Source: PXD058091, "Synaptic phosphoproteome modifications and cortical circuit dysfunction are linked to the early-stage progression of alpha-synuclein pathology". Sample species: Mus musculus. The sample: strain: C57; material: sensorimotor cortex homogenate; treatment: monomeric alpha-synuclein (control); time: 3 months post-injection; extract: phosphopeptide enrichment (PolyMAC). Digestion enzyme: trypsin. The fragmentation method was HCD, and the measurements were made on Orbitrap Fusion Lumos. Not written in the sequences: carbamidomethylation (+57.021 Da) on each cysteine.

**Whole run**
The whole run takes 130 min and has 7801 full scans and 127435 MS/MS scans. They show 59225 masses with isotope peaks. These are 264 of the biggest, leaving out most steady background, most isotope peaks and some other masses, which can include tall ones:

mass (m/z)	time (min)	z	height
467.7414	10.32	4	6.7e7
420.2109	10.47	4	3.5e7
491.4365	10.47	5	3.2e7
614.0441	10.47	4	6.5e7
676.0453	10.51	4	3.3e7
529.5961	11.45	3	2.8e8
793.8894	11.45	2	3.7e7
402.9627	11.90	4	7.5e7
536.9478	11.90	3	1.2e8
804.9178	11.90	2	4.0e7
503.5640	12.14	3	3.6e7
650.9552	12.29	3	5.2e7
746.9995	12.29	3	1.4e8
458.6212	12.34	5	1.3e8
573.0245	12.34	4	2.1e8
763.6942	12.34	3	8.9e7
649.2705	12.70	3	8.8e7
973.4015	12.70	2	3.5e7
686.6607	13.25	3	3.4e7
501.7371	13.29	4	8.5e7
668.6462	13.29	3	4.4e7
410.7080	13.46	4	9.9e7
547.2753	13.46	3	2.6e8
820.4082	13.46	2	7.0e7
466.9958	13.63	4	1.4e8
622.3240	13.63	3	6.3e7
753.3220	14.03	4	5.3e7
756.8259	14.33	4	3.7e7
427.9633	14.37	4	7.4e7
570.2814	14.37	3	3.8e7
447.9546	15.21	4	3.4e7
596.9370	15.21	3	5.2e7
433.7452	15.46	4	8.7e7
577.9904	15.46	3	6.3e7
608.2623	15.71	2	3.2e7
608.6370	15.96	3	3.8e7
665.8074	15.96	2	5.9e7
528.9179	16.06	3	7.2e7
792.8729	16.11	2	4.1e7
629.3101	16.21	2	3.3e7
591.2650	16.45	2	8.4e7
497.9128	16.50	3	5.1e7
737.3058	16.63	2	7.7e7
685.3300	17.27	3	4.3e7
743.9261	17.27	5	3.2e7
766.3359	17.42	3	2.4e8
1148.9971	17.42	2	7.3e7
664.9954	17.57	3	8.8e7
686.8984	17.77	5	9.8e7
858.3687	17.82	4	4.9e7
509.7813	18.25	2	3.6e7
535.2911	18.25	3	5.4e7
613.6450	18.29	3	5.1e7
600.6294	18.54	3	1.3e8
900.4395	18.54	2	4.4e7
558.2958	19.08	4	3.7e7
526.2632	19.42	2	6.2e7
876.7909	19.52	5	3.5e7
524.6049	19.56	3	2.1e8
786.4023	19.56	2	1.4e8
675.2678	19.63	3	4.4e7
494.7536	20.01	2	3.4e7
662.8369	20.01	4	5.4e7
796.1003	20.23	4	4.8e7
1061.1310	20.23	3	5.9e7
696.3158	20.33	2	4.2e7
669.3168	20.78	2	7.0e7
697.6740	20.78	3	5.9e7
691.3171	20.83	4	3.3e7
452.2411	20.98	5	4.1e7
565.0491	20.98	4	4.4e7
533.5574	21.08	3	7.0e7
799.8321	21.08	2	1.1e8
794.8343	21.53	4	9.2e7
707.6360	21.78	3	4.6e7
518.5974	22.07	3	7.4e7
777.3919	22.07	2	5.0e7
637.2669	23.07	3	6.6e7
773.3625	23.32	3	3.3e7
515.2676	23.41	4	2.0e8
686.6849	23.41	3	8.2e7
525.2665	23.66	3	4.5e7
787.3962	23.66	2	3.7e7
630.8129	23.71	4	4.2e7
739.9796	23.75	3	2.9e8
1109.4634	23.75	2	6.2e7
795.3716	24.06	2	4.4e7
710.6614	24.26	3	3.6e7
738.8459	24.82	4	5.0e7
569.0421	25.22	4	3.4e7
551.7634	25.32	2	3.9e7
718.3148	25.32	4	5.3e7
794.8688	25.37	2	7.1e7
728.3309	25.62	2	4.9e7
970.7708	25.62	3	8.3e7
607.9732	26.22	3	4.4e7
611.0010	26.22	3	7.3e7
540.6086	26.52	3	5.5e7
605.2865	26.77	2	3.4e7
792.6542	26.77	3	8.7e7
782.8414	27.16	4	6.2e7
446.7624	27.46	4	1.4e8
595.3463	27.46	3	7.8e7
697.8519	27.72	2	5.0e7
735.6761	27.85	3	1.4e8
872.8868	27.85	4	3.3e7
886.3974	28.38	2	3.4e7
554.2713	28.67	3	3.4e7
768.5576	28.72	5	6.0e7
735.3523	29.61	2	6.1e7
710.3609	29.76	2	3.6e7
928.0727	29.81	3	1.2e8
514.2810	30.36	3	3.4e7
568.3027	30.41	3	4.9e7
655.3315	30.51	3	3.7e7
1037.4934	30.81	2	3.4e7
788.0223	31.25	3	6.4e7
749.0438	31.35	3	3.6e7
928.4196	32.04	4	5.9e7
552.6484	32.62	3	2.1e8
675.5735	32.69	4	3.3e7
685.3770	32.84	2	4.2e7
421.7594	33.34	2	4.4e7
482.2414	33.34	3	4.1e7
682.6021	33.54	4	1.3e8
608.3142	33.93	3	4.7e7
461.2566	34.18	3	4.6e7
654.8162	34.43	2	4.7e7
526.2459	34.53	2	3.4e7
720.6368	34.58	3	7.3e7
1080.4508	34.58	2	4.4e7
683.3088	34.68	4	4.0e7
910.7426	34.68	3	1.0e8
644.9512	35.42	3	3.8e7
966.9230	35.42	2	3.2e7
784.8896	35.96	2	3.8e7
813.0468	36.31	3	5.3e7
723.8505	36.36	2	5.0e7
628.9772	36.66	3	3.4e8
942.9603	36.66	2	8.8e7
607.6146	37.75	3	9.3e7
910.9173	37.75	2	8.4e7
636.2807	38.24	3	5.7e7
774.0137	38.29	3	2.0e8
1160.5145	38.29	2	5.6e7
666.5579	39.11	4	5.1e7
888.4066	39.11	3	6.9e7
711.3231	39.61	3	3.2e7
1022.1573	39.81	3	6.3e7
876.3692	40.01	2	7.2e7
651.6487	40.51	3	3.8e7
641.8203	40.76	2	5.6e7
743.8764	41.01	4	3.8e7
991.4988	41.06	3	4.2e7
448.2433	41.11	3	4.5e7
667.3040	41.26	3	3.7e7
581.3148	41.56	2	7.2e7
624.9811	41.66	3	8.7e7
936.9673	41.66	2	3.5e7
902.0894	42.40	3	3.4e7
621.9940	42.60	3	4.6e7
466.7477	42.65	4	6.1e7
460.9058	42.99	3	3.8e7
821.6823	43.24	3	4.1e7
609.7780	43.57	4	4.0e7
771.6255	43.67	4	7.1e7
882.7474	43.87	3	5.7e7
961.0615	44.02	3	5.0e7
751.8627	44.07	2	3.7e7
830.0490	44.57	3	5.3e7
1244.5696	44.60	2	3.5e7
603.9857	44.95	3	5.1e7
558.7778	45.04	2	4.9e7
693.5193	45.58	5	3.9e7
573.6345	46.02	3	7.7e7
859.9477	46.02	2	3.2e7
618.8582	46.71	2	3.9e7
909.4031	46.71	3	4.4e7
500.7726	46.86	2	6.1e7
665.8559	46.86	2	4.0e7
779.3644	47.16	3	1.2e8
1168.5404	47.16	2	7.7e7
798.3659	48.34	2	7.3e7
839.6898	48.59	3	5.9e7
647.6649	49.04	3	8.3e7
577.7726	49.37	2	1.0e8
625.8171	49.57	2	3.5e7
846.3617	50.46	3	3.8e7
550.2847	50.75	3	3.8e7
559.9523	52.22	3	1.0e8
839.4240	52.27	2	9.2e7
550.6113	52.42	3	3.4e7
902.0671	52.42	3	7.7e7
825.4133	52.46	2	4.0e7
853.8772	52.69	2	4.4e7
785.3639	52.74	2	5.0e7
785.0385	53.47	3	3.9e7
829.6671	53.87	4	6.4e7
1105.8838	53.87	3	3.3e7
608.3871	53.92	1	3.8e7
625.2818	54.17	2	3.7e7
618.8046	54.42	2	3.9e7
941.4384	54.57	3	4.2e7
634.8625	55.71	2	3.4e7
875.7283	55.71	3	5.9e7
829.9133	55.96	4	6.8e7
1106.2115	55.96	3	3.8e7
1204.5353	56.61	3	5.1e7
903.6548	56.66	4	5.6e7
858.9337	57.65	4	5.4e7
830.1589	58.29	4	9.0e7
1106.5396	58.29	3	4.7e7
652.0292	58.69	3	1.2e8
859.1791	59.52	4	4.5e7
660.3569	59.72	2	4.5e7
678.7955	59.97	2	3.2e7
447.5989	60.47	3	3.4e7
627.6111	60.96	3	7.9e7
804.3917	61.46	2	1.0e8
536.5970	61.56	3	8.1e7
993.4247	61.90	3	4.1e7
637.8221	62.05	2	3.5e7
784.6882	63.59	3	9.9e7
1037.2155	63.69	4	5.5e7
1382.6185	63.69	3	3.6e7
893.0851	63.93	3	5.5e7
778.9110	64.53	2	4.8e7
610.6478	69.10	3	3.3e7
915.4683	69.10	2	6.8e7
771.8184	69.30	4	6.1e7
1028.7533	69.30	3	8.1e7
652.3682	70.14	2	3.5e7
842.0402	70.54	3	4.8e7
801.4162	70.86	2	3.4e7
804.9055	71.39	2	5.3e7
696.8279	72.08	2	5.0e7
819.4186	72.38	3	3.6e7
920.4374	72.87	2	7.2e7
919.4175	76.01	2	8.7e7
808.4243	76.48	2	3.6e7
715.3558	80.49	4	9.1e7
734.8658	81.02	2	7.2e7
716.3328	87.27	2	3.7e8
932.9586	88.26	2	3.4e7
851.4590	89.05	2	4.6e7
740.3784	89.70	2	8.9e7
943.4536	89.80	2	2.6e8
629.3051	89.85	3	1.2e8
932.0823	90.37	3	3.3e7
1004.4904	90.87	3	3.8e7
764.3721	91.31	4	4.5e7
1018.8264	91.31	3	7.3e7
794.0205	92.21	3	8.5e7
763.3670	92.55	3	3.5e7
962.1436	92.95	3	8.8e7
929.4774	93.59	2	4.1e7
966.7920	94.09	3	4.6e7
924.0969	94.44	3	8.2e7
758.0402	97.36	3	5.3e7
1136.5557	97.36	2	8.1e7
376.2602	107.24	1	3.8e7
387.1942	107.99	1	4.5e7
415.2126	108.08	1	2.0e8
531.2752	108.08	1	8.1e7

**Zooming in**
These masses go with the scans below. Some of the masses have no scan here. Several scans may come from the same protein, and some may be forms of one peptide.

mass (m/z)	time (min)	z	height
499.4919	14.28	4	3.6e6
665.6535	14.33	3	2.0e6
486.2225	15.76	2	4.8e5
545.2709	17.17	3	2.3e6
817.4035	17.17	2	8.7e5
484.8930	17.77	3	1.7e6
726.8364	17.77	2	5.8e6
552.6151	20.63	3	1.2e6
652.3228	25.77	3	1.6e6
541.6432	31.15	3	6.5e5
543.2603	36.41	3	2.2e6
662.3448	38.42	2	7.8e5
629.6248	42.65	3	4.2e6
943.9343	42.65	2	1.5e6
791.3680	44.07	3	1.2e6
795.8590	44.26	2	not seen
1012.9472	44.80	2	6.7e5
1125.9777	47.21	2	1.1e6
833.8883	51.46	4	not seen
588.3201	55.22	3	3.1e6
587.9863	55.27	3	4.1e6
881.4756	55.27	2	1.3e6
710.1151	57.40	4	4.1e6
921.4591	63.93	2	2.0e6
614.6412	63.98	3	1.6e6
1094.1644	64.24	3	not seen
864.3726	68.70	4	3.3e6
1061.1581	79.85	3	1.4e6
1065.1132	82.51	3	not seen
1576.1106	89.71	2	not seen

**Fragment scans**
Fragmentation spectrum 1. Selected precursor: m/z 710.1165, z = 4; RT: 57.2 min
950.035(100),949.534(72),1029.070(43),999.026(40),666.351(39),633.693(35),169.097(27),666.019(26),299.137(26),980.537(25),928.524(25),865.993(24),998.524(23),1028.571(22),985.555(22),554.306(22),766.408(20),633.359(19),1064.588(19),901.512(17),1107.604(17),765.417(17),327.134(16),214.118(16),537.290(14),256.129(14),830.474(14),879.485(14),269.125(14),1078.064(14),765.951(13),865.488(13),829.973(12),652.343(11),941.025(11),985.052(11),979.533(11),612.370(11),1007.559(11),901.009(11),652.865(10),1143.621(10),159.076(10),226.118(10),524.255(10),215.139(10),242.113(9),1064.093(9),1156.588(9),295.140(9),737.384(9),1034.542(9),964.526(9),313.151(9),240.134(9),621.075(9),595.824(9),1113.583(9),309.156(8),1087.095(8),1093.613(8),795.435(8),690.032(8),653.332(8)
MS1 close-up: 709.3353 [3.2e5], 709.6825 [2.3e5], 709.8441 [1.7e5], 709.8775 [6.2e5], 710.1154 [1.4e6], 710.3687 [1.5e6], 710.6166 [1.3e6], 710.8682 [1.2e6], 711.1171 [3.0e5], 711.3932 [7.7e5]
Peak annotations: {"214.118": "b3", "226.118": "internal GPA", "240.134": "internal APA", "242.113": "internal SGP", "256.129": "internal PAS", "313.151": "internal ASGP", "554.306": "y9++", "595.824": "y10-H3PO4++", "666.019": "y17+++", "666.351": "y17+++ M+1", "829.973": "y14-H3PO4++", "830.474": "y14-H3PO4++ M+1", "865.488": "y15-H3PO4++", "865.993": "y15-H3PO4++ M+1", "901.009": "y16-H3PO4++", "901.512": "y16-H3PO4++ M+1", "949.534": "y17-H3PO4++", "950.035": "y17-H3PO4++ M+1", "985.052": "y18-H3PO4++", "985.555": "y18-H3PO4++ M+1", "998.524": "y17++", "999.026": "y17++ M+1", "1028.571": "y19-H3PO4++", "1029.070": "y19-H3PO4++ M+1", "1064.093": "y20-H3PO4++", "1064.588": "y20-H3PO4++ M+1", "1107.604": "y9", "1156.588": "y21++"}
Top hit: AAASGPASASAPAAEILLT[Phospho]PAREERPPR
Match probability: 90%
From: Integral membrane protein 2C (Itm2c, Q91VK4)

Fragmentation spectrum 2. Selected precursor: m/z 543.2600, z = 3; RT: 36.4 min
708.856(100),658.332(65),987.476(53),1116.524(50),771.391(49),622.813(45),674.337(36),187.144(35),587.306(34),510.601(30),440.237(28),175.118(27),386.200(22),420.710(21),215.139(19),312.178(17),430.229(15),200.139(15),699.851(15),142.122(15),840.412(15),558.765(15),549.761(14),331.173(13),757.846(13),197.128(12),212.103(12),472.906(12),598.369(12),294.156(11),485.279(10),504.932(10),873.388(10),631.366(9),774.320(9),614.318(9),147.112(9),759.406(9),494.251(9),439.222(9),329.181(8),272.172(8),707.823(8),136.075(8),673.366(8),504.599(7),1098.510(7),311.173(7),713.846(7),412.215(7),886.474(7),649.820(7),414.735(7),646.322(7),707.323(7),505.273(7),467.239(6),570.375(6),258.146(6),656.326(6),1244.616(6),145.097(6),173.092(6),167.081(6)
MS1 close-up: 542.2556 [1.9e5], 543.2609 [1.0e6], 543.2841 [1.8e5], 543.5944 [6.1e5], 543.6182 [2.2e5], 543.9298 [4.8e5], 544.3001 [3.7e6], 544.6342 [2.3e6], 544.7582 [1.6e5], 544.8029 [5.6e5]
Peak annotations: {"145.097": "internal TA-CO", "173.092": "internal TA", "175.118": "y1", "187.144": "a2", "197.128": "b2-H2O", "200.139": "internal AK", "215.139": "b2", "258.146": "internal KE", "294.156": "y4++", "311.173": "internal AKE-H2O", "312.178": "y2", "329.181": "internal AKE", "386.200": "y6++", "420.710": "y7-H3PO4++", "430.229": "internal TAKE", "440.237": "y3", "494.251": "y8-H3PO4++", "510.601": "prec-H3PO4+++", "558.765": "y9-H3PO4++", "587.306": "y4", "622.813": "y10-H3PO4++", "656.326": "y5-H2O", "658.332": "y11-H3PO4++", "673.366": "b6-NH3", "674.337": "y5", "707.323": "y11++", "707.823": "y11++ M+1", "708.856": "y12-H3PO4++", "757.846": "y12++", "759.406": "b7-H3PO4", "771.391": "y6", "840.412": "y7-H3PO4", "987.476": "y8-H3PO4", "1116.524": "y9-H3PO4", "1244.616": "y10-H3PO4"}
Top hit: ITAKEFS[Phospho]PSFQHR
Match probability: 99%
From: Junctophilin-3 (Jph3, Q9ET77)

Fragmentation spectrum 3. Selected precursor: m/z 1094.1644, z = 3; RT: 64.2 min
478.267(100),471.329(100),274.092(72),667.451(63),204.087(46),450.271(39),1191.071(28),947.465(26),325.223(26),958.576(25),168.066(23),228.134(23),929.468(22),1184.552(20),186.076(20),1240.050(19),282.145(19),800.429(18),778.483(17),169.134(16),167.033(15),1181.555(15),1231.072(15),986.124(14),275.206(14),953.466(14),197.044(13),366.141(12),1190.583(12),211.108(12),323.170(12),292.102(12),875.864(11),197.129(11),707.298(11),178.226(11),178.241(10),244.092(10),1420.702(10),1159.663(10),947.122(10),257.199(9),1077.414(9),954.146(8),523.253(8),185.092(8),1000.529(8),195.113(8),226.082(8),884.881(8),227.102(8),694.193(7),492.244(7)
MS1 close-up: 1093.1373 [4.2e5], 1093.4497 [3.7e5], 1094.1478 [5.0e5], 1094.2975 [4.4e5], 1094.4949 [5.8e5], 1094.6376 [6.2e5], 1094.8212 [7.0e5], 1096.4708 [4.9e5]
Peak annotations: {"211.108": "b2-NH3", "228.134": "b2", "257.199": "y2-H2O", "275.206": "y2", "323.170": "internal QPP", "325.223": "internal PVK", "471.329": "y4", "523.253": "internal PPGAEA", "667.451": "y6", "778.483": "y7-NH3", "958.576": "y8", "1240.050": "y23-NH3++"}
Top hit: VQPPS[Phospho]PVPPGAEASDSSDDES[Phospho]LYQPVPVKK
Match probability: 10%
Not ruled out: VQPPS[Phospho]PVPPGAEASDSS[Phospho]DDESLYQPVPVKK (10%); VQPPS[Phospho]PVPPGAEAS[Phospho]DSSDDESLYQPVPVKK (10%); VQPPS[Phospho]PVPPGAEASDS[Phospho]SDDESLYQPVPVKK (10%)
Positional isomers that this scan does not fully resolve.
From: 480-kDa ankyrinG (Ank3, W6PPR4), if the peptide is right

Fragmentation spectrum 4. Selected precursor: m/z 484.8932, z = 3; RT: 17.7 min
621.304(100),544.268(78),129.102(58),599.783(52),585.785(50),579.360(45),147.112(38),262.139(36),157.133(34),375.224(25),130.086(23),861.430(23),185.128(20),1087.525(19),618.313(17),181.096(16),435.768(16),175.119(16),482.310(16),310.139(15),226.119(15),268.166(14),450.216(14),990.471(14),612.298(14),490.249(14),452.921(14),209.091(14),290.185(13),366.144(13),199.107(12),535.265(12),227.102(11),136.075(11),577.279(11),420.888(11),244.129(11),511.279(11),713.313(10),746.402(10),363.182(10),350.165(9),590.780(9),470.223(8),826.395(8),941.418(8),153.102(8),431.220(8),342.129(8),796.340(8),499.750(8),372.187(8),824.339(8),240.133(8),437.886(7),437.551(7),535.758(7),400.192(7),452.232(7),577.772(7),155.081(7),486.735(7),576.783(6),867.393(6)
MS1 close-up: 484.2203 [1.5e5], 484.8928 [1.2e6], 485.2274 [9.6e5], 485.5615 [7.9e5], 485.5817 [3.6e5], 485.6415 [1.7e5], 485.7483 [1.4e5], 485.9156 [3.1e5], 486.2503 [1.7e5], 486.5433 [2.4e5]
Peak annotations: {"129.102": "y1-H2O", "130.086": "y1-NH3", "147.112": "y1", "157.133": "a2", "185.128": "b2", "199.107": "internal PE-CO", "209.091": "internal PE-H2O", "227.102": "internal PE", "244.129": "y2-H2O", "262.139": "y2", "268.166": "b3-H3PO4", "342.129": "internal PED", "363.182": "y9+++", "366.144": "b3", "372.187": "internal DKQ", "375.224": "y3", "431.220": "y7++", "452.232": "prec-H3PO4+++", "470.223": "internal PEDK", "486.735": "y8-H2O++", "490.249": "y4", "535.265": "y9-H2O++", "535.758": "y9-NH3++", "544.268": "y9++", "585.785": "y10-H3PO4++", "618.313": "y5", "621.304": "y11-H3PO4++", "713.313": "internal PEDKQD", "746.402": "y6", "861.430": "y7", "990.471": "y8", "1087.525": "y9"}
Top hit: LAT[Phospho]PEDKQDIDK
Match probability: 99%
From: Septin-5 (Septin5, Q9Z2Q6)

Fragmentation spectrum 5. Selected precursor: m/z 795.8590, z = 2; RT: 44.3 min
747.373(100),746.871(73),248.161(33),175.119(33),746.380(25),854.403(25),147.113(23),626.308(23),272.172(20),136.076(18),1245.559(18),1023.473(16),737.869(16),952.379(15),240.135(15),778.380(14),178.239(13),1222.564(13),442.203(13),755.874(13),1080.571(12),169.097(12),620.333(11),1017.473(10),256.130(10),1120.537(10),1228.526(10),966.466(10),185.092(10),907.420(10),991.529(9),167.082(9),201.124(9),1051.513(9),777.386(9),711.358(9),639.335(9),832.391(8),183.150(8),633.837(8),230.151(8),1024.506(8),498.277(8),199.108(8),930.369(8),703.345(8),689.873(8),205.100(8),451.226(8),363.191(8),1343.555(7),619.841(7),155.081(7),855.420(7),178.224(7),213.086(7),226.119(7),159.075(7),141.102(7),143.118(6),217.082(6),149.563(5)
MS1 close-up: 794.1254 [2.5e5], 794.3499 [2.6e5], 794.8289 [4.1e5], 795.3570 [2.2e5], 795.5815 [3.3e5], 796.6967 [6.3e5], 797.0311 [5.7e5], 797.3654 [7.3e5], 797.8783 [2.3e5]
Peak annotations: {"136.076": "immonium Y", "147.113": "y1", "230.151": "y2-H2O", "248.161": "y2", "363.191": "y3", "442.203": "b4-H3PO4", "639.335": "y5", "746.871": "prec-H3PO4++", "747.373": "prec-H3PO4++ M+1", "854.403": "b8-H3PO4", "952.379": "b8", "1017.473": "b9-H3PO4", "1228.526": "b10", "1343.555": "b11"}
Top hit: RSS[Phospho]EPSIDYLDTK
Match probability: 55%
Not ruled out: RS[Phospho]SEPSIDYLDTK (25%); RSSEPS[Phospho]IDYLDTK (15%)
Positional isomers that this scan does not fully resolve.
From: Rho GTPase-activating protein 20 (Arhgap20, Q6IFT4)

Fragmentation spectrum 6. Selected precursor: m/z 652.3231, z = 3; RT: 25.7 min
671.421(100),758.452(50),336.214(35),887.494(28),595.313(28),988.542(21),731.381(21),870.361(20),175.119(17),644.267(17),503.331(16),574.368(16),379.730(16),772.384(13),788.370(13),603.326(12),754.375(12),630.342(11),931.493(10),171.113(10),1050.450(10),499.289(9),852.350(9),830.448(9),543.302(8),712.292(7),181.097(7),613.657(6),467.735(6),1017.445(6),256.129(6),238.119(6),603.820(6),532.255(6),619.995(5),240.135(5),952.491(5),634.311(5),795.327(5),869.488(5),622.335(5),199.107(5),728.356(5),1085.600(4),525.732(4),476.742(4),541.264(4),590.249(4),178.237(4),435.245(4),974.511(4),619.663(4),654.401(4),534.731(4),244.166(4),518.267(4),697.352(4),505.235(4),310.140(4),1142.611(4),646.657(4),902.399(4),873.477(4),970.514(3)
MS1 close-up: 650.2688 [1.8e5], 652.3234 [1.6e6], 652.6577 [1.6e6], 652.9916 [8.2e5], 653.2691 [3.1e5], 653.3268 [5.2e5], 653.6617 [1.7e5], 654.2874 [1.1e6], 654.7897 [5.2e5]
Peak annotations: {"175.119": "y1", "199.107": "b2-NH3", "238.119": "internal TGP-H2O", "256.129": "internal TGP", "336.214": "y6++", "379.730": "y7++", "435.245": "y8-H2O++", "499.289": "b5-H3PO4", "503.331": "y4", "525.732": "b10-H2O++", "534.731": "b10++", "543.302": "y10++", "574.368": "y5", "590.249": "b11-H2O++", "619.663": "prec-H3PO4+++", "619.995": "prec-H3PO4+++ M+1", "622.335": "y12++", "671.421": "y6", "712.292": "b6", "758.452": "y7", "772.384": "b8-H3PO4", "795.327": "b7-H2O", "852.350": "b8-H2O", "869.488": "y8-H2O", "870.361": "b8", "887.494": "y8", "988.542": "y9", "1050.450": "b10-H2O", "1085.600": "y10", "1142.611": "y11"}
Top hit: KSTS[Phospho]IDTGPTESPASLKR
Match probability: 45%
Not ruled out: KS[Phospho]TSIDTGPTESPASLKR (30%); KST[Phospho]SIDTGPTESPASLKR (20%)
Positional isomers that this scan does not fully resolve.
From: Intersectin-1 (Itsn1, Q9Z0R4)

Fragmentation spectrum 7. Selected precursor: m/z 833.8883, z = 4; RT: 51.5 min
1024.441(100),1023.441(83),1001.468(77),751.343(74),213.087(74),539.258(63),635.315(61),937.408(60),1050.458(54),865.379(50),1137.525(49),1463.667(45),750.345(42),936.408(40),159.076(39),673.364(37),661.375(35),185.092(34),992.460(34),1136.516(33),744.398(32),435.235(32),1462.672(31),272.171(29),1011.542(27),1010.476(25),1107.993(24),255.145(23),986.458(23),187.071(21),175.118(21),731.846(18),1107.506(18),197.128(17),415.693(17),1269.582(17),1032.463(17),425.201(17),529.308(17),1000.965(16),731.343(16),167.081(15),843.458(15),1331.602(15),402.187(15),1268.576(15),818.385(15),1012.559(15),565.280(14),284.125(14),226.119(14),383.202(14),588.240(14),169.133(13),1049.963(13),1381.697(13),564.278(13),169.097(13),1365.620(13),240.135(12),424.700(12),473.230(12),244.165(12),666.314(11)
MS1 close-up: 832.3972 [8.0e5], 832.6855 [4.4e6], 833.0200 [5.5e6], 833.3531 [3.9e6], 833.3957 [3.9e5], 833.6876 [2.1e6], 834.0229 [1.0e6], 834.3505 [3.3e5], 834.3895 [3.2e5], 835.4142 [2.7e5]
Peak annotations: {"175.118": "y1", "529.308": "y5", "673.364": "y7", "744.398": "y8", "843.458": "y9", "1011.542": "y11", "1032.463": "b19-H3PO4++", "1050.458": "b9-H3PO4", "1381.697": "y15"}
Top hit: T[Phospho]S[Phospho]INSLRSEHTNGAALHPDASPAVAGSPAVSR as its M+2 isotope
Match probability: 20%
Not ruled out: T[Phospho]SINS[Phospho]LRSEHTNGAALHPDASPAVAGSPAVSR as its M+2 isotope (15%); TS[Phospho]INS[Phospho]LRSEHTNGAALHPDASPAVAGSPAVSR as its M+2 isotope (15%); T[Phospho]SINSLRS[Phospho]EHTNGAALHPDASPAVAGSPAVSR as its M+2 isotope (15%)
Positional isomers that this scan does not fully resolve.
From: Junctophilin-3 (Jph3, Q9ET77), if the peptide is right

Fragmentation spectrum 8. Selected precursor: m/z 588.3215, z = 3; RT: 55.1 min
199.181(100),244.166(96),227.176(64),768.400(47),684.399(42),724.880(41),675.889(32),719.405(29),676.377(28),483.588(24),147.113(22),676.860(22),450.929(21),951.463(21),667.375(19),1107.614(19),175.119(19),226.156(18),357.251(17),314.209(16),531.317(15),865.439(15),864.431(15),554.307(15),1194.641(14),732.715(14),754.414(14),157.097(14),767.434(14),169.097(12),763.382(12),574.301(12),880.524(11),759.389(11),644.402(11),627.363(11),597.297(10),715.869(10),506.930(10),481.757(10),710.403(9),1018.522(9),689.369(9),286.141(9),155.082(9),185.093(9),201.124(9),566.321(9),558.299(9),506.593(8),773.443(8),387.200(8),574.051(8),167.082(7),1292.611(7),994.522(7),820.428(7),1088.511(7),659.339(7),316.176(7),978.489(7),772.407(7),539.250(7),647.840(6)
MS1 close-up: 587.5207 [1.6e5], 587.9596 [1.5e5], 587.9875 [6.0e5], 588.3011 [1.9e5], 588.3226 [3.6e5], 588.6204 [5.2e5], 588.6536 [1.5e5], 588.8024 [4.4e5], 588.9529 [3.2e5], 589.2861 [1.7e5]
Peak annotations: {"147.113": "y1", "155.082": "internal PG", "157.097": "internal SP-CO", "167.082": "internal SP-H2O", "185.093": "internal SP", "199.181": "a2", "201.124": "internal LS", "226.156": "y2-H2O", "227.176": "b2", "244.166": "y2", "314.209": "b3", "357.251": "y3", "483.588": "y13+++", "627.363": "y12-H3PO4++", "647.840": "y11++", "667.375": "y6-NH3", "675.889": "y13-H3PO4++", "684.399": "y6", "715.869": "y13-H2O++", "719.405": "y14-H3PO4++", "724.880": "y13++", "759.389": "y14-H2O++", "767.434": "b8-NH3", "768.400": "y14++", "880.524": "b9-NH3", "978.489": "y8"}
Top hit: LLSPGTSKIT[Phospho]PTELPK as its M+1 isotope
Match probability: 95%
From: Intersectin-1 (Itsn1, Q9Z0R4)

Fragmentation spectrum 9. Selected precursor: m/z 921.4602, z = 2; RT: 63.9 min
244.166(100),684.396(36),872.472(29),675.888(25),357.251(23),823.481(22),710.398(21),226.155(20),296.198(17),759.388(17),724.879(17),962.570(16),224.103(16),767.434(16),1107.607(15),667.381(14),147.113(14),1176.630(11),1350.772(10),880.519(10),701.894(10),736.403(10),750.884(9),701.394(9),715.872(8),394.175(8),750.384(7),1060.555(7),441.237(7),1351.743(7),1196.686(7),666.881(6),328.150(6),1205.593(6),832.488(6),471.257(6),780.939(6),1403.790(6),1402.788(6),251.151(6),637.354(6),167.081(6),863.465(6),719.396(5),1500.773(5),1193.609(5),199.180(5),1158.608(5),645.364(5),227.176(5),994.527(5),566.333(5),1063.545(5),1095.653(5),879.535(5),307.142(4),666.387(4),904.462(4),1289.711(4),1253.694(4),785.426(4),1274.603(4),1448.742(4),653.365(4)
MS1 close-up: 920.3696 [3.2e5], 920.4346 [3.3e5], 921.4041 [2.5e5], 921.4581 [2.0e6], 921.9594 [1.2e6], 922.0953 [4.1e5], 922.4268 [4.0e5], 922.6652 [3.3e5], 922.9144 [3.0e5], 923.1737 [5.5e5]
Peak annotations: {"147.113": "y1", "199.180": "a2", "226.155": "y2-H2O", "227.176": "b2", "244.166": "y2", "296.198": "b3-H3PO4", "328.150": "internal PTE", "357.251": "y3", "394.175": "b3", "441.237": "internal PTEL", "471.257": "internal PGTSK", "666.387": "y6-H2O", "675.888": "y13-H3PO4++", "684.396": "y6", "715.872": "y13-H2O++", "724.879": "y13++", "750.884": "b14-H3PO4++", "759.388": "y14-H3PO4++", "767.434": "y7-H3PO4", "872.472": "prec-H3PO4++", "879.535": "b9-H3PO4", "880.519": "y8-H3PO4", "1060.555": "b10-H3PO4", "1095.653": "y10-H3PO4", "1193.609": "y10", "1196.686": "y11-H3PO4", "1350.772": "y13-H3PO4", "1448.742": "y13", "1500.773": "b14-H3PO4"}
Top hit: LLS[Phospho]PGTSKIT[Phospho]PTELPK
Match probability: 99%
From: Intersectin-1 (Itsn1, Q9Z0R4)

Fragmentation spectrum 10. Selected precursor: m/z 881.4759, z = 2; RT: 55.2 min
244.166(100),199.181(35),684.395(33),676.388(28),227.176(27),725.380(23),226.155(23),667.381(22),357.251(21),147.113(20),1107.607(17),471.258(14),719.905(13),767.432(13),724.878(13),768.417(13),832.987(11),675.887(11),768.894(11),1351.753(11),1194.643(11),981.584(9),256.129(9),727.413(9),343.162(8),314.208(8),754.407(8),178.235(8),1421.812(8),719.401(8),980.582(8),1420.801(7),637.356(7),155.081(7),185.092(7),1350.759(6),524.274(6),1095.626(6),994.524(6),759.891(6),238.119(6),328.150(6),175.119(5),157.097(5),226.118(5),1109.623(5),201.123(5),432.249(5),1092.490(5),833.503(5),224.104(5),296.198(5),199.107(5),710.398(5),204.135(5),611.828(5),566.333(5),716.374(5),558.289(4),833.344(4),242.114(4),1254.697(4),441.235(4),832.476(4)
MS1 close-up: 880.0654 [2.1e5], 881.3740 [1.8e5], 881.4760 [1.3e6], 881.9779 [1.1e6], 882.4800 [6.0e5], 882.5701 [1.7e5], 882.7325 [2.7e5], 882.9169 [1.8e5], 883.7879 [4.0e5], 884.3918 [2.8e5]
Against scan 9, this peptide measures about 79.97 Da lighter. Shared peaks include that scan's b2, y1, y2, y3, y6 and y13++. Moved by the same mass: that scan's b3 to 314.208.
Peak annotations: {"147.113": "y1", "155.081": "internal PG", "157.097": "internal SP-CO", "185.092": "internal SP", "199.107": "internal PT", "199.181": "a2", "201.123": "internal LS", "224.104": "internal SPG-H2O", "226.155": "y2-H2O", "227.176": "b2", "238.119": "internal PGT-H2O", "242.114": "internal SPG", "244.166": "y2", "256.129": "internal PGT", "296.198": "b3-H2O", "314.208": "b3", "328.150": "internal PTE", "343.162": "internal SPGT", "357.251": "y3", "441.235": "internal PTEL", "471.258": "internal PGTSK", "675.887": "y13-H3PO4++", "684.395": "y6", "719.401": "y14-H3PO4++", "724.878": "y13++", "759.891": "b14++", "767.432": "b8-NH3", "980.582": "b10-H3PO4", "1350.759": "y13-H3PO4", "1420.801": "b14-H3PO4", "1421.812": "b14-H3PO4 M+1"}
Top hit: LLSPGTSKIT[Phospho]PTELPK
Match probability: 85%
From: Intersectin-1 (Itsn1, Q9Z0R4)

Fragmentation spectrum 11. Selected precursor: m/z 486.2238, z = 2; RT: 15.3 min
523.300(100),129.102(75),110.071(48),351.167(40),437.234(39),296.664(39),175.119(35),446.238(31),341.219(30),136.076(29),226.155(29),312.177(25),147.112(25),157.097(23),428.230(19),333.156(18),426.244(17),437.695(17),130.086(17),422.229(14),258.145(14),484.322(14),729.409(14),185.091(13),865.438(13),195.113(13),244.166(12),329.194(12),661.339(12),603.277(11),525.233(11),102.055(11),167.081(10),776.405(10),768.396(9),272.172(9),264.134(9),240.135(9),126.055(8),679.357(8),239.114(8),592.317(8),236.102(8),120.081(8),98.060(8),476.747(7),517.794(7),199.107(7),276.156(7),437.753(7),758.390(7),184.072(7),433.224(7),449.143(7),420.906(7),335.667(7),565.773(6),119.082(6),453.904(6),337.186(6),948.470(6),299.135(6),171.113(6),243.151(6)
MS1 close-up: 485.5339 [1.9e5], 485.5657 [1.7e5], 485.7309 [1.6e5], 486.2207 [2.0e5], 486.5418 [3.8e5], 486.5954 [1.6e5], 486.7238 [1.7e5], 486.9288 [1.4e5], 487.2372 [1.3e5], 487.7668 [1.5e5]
Peak annotations: {"175.119": "y1", "195.113": "b2", "264.134": "b3-H2O", "296.664": "y6-H3PO4++", "329.194": "y3", "351.167": "b4-H3PO4", "426.244": "y4", "437.234": "prec-H3PO4++", "437.695": "y8++", "449.143": "b4", "523.300": "y5", "592.317": "y6-H3PO4", "679.357": "y7-H3PO4", "776.405": "y8-H3PO4"}
Top hit: PPSS[Phospho]PPPGR
Match probability: 80%
Not ruled out: PPS[Phospho]SPPPGR (15%)
Positional isomers that this scan does not fully resolve.
From: Serine/threonine-protein kinase 32C (Stk32c, Q8QZV4)

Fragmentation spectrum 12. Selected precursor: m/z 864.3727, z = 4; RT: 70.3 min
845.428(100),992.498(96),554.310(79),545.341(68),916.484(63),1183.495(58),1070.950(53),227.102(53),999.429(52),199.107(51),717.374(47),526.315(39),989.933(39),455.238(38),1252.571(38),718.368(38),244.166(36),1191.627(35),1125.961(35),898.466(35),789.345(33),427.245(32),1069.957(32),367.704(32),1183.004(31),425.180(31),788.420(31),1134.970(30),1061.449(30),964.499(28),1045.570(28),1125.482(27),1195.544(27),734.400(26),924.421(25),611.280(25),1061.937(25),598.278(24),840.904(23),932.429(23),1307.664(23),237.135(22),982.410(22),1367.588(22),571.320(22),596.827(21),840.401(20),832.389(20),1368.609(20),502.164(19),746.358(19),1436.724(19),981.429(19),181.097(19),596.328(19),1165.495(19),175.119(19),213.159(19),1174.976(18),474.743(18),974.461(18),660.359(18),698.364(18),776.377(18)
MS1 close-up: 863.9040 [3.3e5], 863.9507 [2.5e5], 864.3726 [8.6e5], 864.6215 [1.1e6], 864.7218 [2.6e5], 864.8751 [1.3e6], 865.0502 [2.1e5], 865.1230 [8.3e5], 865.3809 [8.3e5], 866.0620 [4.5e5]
Peak annotations: {"427.245": "a4", "455.238": "b4", "502.164": "internal PECD", "526.315": "a5", "545.341": "y4", "554.310": "b5", "596.328": "y9++", "596.827": "y9++ M+1", "660.359": "y5", "717.374": "b6", "718.368": "y11++", "788.420": "y6", "840.401": "y13++", "840.904": "y13++ M+1", "845.428": "b7", "898.466": "y7-H2O", "916.484": "y7", "932.429": "y15-H3PO4++", "964.499": "a8", "981.429": "y15++", "989.933": "y16-H3PO4++", "992.498": "b8", "1069.957": "y17-H3PO4++", "1183.004": "y19-H3PO4++", "1191.627": "y9"}
Top hit: FGIHVYQFPECDS[Phospho]DEDEDFKQQDRELK
Match probability: 99%
From: Septin-5 (Septin5, Q9Z2Q6)

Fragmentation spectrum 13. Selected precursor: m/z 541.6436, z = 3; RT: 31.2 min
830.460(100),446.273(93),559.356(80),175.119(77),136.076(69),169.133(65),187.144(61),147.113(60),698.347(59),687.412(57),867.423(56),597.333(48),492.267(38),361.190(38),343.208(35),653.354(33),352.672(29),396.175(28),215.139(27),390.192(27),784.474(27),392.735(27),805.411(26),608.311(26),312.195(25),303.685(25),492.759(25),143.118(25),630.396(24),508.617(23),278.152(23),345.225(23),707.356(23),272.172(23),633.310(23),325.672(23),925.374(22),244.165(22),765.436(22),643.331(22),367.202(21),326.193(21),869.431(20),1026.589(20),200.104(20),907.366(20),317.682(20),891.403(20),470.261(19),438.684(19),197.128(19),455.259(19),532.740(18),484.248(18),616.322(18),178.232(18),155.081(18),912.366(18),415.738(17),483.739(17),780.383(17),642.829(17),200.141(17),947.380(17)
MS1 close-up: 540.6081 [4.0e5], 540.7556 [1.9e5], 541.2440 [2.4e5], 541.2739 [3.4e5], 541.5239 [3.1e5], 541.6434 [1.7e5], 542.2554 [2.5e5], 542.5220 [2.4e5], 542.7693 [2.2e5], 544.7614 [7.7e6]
Peak annotations: {"147.113": "y1", "367.202": "y6++", "415.738": "y7++", "508.617": "y14+++", "597.333": "b6", "830.460": "y7", "1026.589": "y9"}
Top hit: VGLQAQPVPEETVKK
Match probability: 40%
From: 480-kDa ankyrinG (Ank3, W6PPR4), if the peptide is right

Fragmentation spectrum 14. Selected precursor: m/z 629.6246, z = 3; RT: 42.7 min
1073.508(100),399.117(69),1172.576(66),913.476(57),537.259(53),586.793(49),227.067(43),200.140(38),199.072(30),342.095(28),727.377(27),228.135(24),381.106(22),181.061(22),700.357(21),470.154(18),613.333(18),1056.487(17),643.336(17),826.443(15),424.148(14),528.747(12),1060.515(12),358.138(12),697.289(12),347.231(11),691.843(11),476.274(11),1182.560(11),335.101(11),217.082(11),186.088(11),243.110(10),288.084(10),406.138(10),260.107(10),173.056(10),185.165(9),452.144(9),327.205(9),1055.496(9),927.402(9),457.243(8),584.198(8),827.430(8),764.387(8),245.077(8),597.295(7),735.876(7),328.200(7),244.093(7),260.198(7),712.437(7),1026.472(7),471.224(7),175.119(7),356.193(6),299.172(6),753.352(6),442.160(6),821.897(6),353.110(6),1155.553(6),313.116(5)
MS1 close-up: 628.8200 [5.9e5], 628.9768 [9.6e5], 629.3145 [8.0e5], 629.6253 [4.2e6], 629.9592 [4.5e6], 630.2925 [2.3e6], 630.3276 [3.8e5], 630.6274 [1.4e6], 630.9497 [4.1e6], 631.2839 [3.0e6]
Peak annotations: {"173.056": "internal DG", "186.088": "internal AN", "200.140": "internal NI-CO", "217.082": "a2", "227.067": "b2-H2O", "228.135": "internal NI", "243.110": "internal GAN", "244.093": "internal DGA", "245.077": "b2", "260.107": "internal VC", "260.198": "y2", "288.084": "internal DDG", "299.172": "internal ANI", "327.205": "internal NIV", "342.095": "b3-H2O", "347.231": "y3", "356.193": "internal GANI", "358.138": "internal DGAN", "399.117": "b4-H2O", "457.243": "y8++", "470.154": "b5-H2O", "476.274": "y4", "528.747": "y9-NH3++", "537.259": "y9++", "584.198": "b6-H2O", "586.793": "y10++", "613.333": "y5", "643.336": "y11++", "691.843": "y12-NH3++", "700.357": "y12++", "727.377": "y6", "735.876": "y13++", "764.387": "y14++", "821.897": "y15++", "826.443": "y7", "913.476": "y8", "1055.496": "y9-H2O", "1056.487": "y9-NH3", "1073.508": "y9", "1155.553": "y10-NH3", "1172.576": "y10"}
Top hit: EDDGANIVCSVNHESLK
Match probability: 99%
From: Cell adhesion molecule 3 (Cadm3, Q99N28)

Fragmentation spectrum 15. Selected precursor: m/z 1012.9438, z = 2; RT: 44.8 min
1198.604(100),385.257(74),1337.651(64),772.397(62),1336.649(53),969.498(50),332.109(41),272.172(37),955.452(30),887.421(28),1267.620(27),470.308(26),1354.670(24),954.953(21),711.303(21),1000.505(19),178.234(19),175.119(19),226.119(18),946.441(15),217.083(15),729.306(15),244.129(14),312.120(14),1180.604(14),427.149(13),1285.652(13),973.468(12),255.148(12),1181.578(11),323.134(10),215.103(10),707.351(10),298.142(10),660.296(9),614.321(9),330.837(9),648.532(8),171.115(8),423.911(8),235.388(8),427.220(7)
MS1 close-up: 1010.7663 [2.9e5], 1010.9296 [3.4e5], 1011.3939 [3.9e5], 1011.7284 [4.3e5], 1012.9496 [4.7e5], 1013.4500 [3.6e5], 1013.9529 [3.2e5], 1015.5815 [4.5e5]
Peak annotations: {"175.119": "y1", "215.103": "b2", "217.083": "internal TD", "244.129": "internal DK", "255.148": "y2-NH3", "272.172": "y2", "312.120": "b3-H2O", "332.109": "internal TDD", "385.257": "y3", "427.149": "b4-H2O", "427.220": "internal PTLD", "614.321": "y5", "729.306": "b7-H3PO4", "772.397": "y7", "887.421": "y8", "1000.505": "y9", "1180.604": "y11-H2O", "1181.578": "y11-NH3", "1198.604": "y11", "1267.620": "y12-H2O", "1354.670": "y13-H3PO4"}
Top hit: [Acetyl]-ATDDKS[Phospho]SPTLDSANDLPR
Match probability: 60%
Not ruled out: [Acetyl]-ATDDKSS[Phospho]PTLDSANDLPR (35%)
Positional isomers that this scan does not fully resolve.
From: 1-phosphatidylinositol 3-phosphate 5-kinase (Pikfyve, Q9Z1T6)

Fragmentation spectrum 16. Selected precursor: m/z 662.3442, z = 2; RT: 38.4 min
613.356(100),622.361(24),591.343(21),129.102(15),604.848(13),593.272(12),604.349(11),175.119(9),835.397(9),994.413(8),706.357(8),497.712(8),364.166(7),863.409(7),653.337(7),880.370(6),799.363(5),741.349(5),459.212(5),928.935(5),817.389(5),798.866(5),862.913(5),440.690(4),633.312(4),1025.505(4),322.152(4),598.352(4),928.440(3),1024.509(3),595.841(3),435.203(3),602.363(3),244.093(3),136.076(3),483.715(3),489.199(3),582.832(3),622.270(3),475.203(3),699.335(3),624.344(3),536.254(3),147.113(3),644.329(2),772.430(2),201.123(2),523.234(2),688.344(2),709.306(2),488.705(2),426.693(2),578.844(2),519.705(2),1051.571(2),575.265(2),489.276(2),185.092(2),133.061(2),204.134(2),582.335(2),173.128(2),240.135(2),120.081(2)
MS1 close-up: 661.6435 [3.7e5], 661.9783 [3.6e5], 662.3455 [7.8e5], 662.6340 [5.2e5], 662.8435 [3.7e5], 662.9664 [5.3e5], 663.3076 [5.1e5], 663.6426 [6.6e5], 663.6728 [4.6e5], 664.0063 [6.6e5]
Peak annotations: {"175.119": "y1", "489.276": "y4", "578.844": "y10++", "602.363": "y5", "613.356": "prec-H3PO4++", "624.344": "b6-H3PO4", "653.337": "prec-H2O++", "772.430": "y7-H2O", "817.389": "b7-H2O", "835.397": "b7"}
Top hit: S[Phospho]PLRTSINSLR
Match probability: 50%
Not ruled out: SPLRTS[Phospho]INSLR (20%); SPLRT[Phospho]SINSLR (20%)
Positional isomers that this scan does not fully resolve.
From: Junctophilin-3 (Jph3, Q9ET77)

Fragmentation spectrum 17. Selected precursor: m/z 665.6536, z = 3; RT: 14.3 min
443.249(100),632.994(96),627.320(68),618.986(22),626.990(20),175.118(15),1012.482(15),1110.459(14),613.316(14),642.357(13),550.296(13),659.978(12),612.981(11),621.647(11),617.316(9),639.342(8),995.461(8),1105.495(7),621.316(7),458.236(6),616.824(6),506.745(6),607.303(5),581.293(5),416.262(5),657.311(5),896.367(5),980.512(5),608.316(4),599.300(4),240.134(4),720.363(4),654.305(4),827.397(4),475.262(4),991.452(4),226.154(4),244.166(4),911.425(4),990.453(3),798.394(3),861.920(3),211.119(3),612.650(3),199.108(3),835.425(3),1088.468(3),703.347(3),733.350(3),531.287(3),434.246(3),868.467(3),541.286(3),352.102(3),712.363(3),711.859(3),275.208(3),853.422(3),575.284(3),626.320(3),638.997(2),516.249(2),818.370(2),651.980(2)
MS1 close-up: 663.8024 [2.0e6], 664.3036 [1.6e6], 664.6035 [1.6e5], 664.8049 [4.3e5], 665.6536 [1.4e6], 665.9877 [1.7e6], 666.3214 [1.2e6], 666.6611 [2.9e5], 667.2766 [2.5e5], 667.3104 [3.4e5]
Peak annotations: {"175.118": "y1", "211.119": "b2-NH3", "416.262": "y3", "434.246": "y7-H2O++", "443.249": "y7++", "458.236": "b4", "506.745": "b9-H3PO4++", "541.286": "y9-H2O++", "550.296": "y9++", "599.300": "y10-NH3++", "632.994": "prec-H3PO4+++", "642.357": "y5", "659.978": "prec-NH3+++", "868.467": "y7-NH3", "896.367": "b7", "1012.482": "b9-H3PO4", "1110.459": "b9"}
Top hit: ARTES[Phospho]RDVDSRPEIQR
Match probability: 85%
From: CKLF-like MARVEL transmembrane domain-containing protein 4 (Cmtm4, Q8CJ61)

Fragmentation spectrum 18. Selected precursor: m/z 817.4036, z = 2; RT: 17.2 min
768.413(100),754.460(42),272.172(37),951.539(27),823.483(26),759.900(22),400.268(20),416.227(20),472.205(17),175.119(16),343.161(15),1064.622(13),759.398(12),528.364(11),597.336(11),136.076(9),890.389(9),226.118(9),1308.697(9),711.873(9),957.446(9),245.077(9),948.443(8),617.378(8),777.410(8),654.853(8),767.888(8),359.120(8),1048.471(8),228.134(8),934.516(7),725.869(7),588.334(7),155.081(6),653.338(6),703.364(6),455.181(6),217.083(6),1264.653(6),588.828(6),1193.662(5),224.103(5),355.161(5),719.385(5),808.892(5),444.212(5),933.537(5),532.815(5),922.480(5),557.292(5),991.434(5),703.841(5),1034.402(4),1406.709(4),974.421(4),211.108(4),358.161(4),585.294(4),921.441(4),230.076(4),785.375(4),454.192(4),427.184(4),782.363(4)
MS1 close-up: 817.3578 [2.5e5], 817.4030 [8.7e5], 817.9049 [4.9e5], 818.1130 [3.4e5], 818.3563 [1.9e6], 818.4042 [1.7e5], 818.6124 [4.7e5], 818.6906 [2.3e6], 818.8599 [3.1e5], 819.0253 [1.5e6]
Peak annotations: {"175.119": "y1", "211.108": "b2-NH3", "217.083": "internal DE-CO", "228.134": "b2", "230.076": "internal ND", "245.077": "internal DE", "272.172": "y2", "343.161": "b3", "358.161": "internal DEL", "359.120": "internal NDE", "400.268": "y3", "444.212": "a4", "454.192": "b4-H2O", "455.181": "b4-NH3", "472.205": "b4", "528.364": "y4", "532.815": "y9-H3PO4++", "557.292": "a5", "585.294": "b5", "597.336": "y10-H3PO4++", "654.853": "y11-H3PO4++", "703.841": "y11++", "711.873": "y12-H3PO4++", "754.460": "y6", "768.413": "prec-H3PO4++", "782.363": "b7-H3PO4", "808.892": "prec-NH3++", "823.483": "y7-H3PO4", "951.539": "y8-H3PO4", "1064.622": "y9-H3PO4", "1193.662": "y10-H3PO4", "1264.653": "b11-H3PO4", "1308.697": "y11-H3PO4"}
Top hit: LNDELQS[Phospho]PEKKPR
Match probability: 99%
From: 480-kDa ankyrinG (Ank3, W6PPR4)

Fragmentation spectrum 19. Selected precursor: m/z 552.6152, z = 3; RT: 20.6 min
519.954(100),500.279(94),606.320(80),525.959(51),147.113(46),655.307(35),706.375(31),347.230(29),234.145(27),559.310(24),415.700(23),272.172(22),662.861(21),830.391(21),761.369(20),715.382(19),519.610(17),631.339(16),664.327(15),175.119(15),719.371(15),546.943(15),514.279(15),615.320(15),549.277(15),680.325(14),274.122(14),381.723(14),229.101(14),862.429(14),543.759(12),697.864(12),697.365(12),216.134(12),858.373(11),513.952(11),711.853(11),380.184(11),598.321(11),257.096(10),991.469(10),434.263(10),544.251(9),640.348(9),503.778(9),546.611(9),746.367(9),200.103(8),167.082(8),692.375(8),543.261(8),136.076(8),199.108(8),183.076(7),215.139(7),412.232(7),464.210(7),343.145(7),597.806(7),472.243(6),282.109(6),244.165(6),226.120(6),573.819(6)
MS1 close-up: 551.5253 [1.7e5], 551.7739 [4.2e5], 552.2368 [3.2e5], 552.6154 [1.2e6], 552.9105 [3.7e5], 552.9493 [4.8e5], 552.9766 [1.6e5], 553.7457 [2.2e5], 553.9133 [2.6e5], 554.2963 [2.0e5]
Peak annotations: {"147.113": "y1", "199.108": "internal PT", "216.134": "y2-H2O", "234.145": "y2", "347.230": "y3", "381.723": "b7++", "412.232": "b4", "500.279": "b10-H3PO4++", "519.954": "prec-H3PO4+++", "546.611": "prec-H2O+++", "546.943": "prec-NH3+++", "559.310": "y5", "573.819": "y11-H3PO4++", "606.320": "b12-H3PO4++", "655.307": "b12++", "662.861": "b13-H3PO4++", "706.375": "b14-H3PO4++", "711.853": "b13++", "746.367": "b14-H2O++"}
Top hit: GPTRPPRPGT[Phospho]PDLSK
Match probability: 90%
From: WD repeat-containing protein 7 (Wdr7, Q920I9)

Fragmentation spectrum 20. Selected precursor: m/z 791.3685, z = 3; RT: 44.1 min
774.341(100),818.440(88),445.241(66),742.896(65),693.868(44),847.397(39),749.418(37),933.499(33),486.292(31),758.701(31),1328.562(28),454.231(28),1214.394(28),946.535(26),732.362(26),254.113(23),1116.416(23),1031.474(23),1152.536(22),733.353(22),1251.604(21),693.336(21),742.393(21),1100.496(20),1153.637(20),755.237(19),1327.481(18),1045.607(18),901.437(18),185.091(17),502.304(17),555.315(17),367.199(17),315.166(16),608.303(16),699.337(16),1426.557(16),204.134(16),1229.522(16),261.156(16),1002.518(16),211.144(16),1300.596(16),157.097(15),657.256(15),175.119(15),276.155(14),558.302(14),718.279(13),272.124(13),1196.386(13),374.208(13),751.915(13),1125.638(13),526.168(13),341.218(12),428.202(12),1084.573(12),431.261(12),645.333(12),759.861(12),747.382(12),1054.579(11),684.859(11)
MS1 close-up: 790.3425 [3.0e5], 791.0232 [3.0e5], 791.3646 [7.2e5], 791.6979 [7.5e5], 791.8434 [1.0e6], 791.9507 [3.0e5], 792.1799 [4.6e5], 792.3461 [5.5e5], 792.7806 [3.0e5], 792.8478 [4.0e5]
Peak annotations: {"261.156": "y2", "374.208": "internal PLY", "445.241": "y4", "502.304": "internal KPLY", "526.168": "b4", "608.303": "y5", "657.256": "b7-H3PO4", "755.237": "b7", "758.701": "prec-H3PO4+++", "818.440": "y7", "946.535": "y8", "1045.607": "y9", "1116.416": "b12-H3PO4", "1196.386": "b12-H2O", "1214.394": "b12", "1229.522": "b13-H3PO4", "1327.481": "b13", "1328.562": "b14-H3PO4", "1426.557": "b14"}
Top hit: RS[Phospho]SDGGDGEGSELVKPLYPSNK
Match probability: 50%
Not ruled out: RSS[Phospho]DGGDGEGSELVKPLYPSNK (35%)
Positional isomers that this scan does not fully resolve.
From: Serine/threonine-protein kinase Nek4 (Nek4, Q9Z1J2)

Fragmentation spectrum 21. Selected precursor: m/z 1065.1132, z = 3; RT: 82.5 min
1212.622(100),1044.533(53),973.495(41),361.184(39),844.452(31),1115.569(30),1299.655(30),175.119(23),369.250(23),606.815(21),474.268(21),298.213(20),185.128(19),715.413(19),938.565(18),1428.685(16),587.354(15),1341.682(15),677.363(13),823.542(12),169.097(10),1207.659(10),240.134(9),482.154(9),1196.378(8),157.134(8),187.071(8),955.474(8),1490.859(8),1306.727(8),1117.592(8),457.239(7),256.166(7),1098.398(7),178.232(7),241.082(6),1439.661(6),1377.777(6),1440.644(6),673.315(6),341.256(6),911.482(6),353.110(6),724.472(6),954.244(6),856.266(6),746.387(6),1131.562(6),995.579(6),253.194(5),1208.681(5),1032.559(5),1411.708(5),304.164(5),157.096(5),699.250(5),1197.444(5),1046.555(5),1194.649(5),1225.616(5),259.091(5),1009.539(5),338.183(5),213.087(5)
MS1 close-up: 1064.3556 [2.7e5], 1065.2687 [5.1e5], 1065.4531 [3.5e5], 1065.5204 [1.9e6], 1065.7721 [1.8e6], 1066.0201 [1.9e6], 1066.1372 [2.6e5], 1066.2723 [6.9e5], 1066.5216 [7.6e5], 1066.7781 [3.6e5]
Peak annotations: {"175.119": "y1", "338.183": "y2", "677.363": "y5", "746.387": "y6-H3PO4", "856.266": "b7-H3PO4", "954.244": "b7", "1098.398": "b9-H3PO4", "1196.378": "b9", "1341.682": "y11-H3PO4", "1439.661": "y11"}
Top hit: HQMS[Phospho]CDDIEVLSTGTPLQQES[Phospho]PELYR
Match probability: 90%
From: Junctophilin-3 (Jph3, Q9ET77)

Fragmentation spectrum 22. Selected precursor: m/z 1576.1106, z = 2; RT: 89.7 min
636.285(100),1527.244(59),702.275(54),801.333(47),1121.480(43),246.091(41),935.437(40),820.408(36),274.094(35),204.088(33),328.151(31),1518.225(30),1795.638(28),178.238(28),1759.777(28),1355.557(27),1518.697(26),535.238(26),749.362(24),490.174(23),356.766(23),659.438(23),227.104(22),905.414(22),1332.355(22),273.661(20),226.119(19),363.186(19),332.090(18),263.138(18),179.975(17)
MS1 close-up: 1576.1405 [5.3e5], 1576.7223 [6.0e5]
Peak annotations: {"246.091": "b2", "328.151": "internal PET", "363.186": "y3", "535.238": "y5", "636.285": "y6", "702.275": "internal PETMNE", "749.362": "y7", "820.408": "y8", "935.437": "y9", "1121.480": "y11"}
Top hit: MNVPETMNEVLDMS[Phospho]DDEGEDAITGDTDK
Match probability: 75%
Not ruled out: MNVPET[Phospho]MNEVLDMSDDEGEDAITGDTDK (15%)
Positional isomers that this scan does not fully resolve.
From: a variant or close relative of 480-kDa ankyrinG (Ank3, W6PPR4)

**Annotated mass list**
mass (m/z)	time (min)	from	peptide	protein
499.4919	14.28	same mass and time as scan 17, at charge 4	ARTES[Phospho]RDVDSRPEIQR	Cmtm4
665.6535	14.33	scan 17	ARTES[Phospho]RDVDSRPEIQR	Cmtm4
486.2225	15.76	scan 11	PPSS[Phospho]PPPGR (site uncertain)	Stk32c
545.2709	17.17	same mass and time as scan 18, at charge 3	LNDELQS[Phospho]PEKKPR	Ank3
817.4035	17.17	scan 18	LNDELQS[Phospho]PEKKPR	Ank3
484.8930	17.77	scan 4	LAT[Phospho]PEDKQDIDK	Septin5
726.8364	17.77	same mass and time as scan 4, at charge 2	LAT[Phospho]PEDKQDIDK	Septin5
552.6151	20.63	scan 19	GPTRPPRPGT[Phospho]PDLSK	Wdr7
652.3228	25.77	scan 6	KSTS[Phospho]IDTGPTESPASLKR (site uncertain)	Itsn1
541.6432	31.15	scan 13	VGLQAQPVPEETVKK (only a guess)	Ank3, if the peptide is right
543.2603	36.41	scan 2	ITAKEFS[Phospho]PSFQHR	Jph3
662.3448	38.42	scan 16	S[Phospho]PLRTSINSLR (site uncertain)	Jph3
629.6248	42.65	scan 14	EDDGANIVCSVNHESLK	Cadm3
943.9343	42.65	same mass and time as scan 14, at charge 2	EDDGANIVCSVNHESLK	Cadm3
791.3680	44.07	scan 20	RS[Phospho]SDGGDGEGSELVKPLYPSNK (site uncertain)	Nek4
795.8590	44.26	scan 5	RSS[Phospho]EPSIDYLDTK (site uncertain)	Arhgap20
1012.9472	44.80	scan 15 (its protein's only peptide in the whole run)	[Acetyl]-ATDDKS[Phospho]SPTLDSANDLPR (site uncertain)	Pikfyve (rests on one peptide)
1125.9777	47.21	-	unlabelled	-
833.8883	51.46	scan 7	T[Phospho]S[Phospho]INSLRSEHTNGAALHPDASPAVAGSPAVSR as its M+2 isotope (only a guess)	Jph3, if the peptide is right
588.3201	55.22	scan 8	LLSPGTSKIT[Phospho]PTELPK as its M+1 isotope	Itsn1
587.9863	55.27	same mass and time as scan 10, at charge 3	LLSPGTSKIT[Phospho]PTELPK	Itsn1
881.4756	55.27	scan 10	LLSPGTSKIT[Phospho]PTELPK	Itsn1
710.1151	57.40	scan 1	AAASGPASASAPAAEILLT[Phospho]PAREERPPR	Itm2c
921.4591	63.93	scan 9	LLS[Phospho]PGTSKIT[Phospho]PTELPK	Itsn1
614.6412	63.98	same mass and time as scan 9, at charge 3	LLS[Phospho]PGTSKIT[Phospho]PTELPK	Itsn1
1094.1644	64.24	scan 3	VQPPS[Phospho]PVPPGAEASDSSDDES[Phospho]LYQPVPVKK (only a guess)	Ank3, if the peptide is right
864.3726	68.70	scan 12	FGIHVYQFPECDS[Phospho]DEDEDFKQQDRELK	Septin5
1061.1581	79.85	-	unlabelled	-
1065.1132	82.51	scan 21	HQMS[Phospho]CDDIEVLSTGTPLQQES[Phospho]PELYR	Jph3
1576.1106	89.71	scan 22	MNVPETMNEVLDMS[Phospho]DDEGEDAITGDTDK (site uncertain)	a variant or close relative of Ank3

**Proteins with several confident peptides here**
- Scans 2, 16 and 21: 3 peptides of Junctophilin-3 (Jph3, Q9ET77). These scans cover residues 158-168, 414-426 and 437-462 of its 744 residues. Scan 7 may belong here too.
- Scans 4 and 12: 2 peptides of Septin-5 (Septin5, Q9Z2Q6). These scans cover residues 11-22 and 213-239 of its 369 residues.
- Scans 6, 8, 9 and 10: 2 peptides of Intersectin-1 (Itsn1, Q9Z0R4). These scans cover residues 968-985 and 1128-1143 of its 1714 residues.
- Scans 18 and 22: 2 peptides of 480-kDa ankyrinG (Ank3, W6PPR4) or of its close relatives. Scans 3 and 13 may belong here too.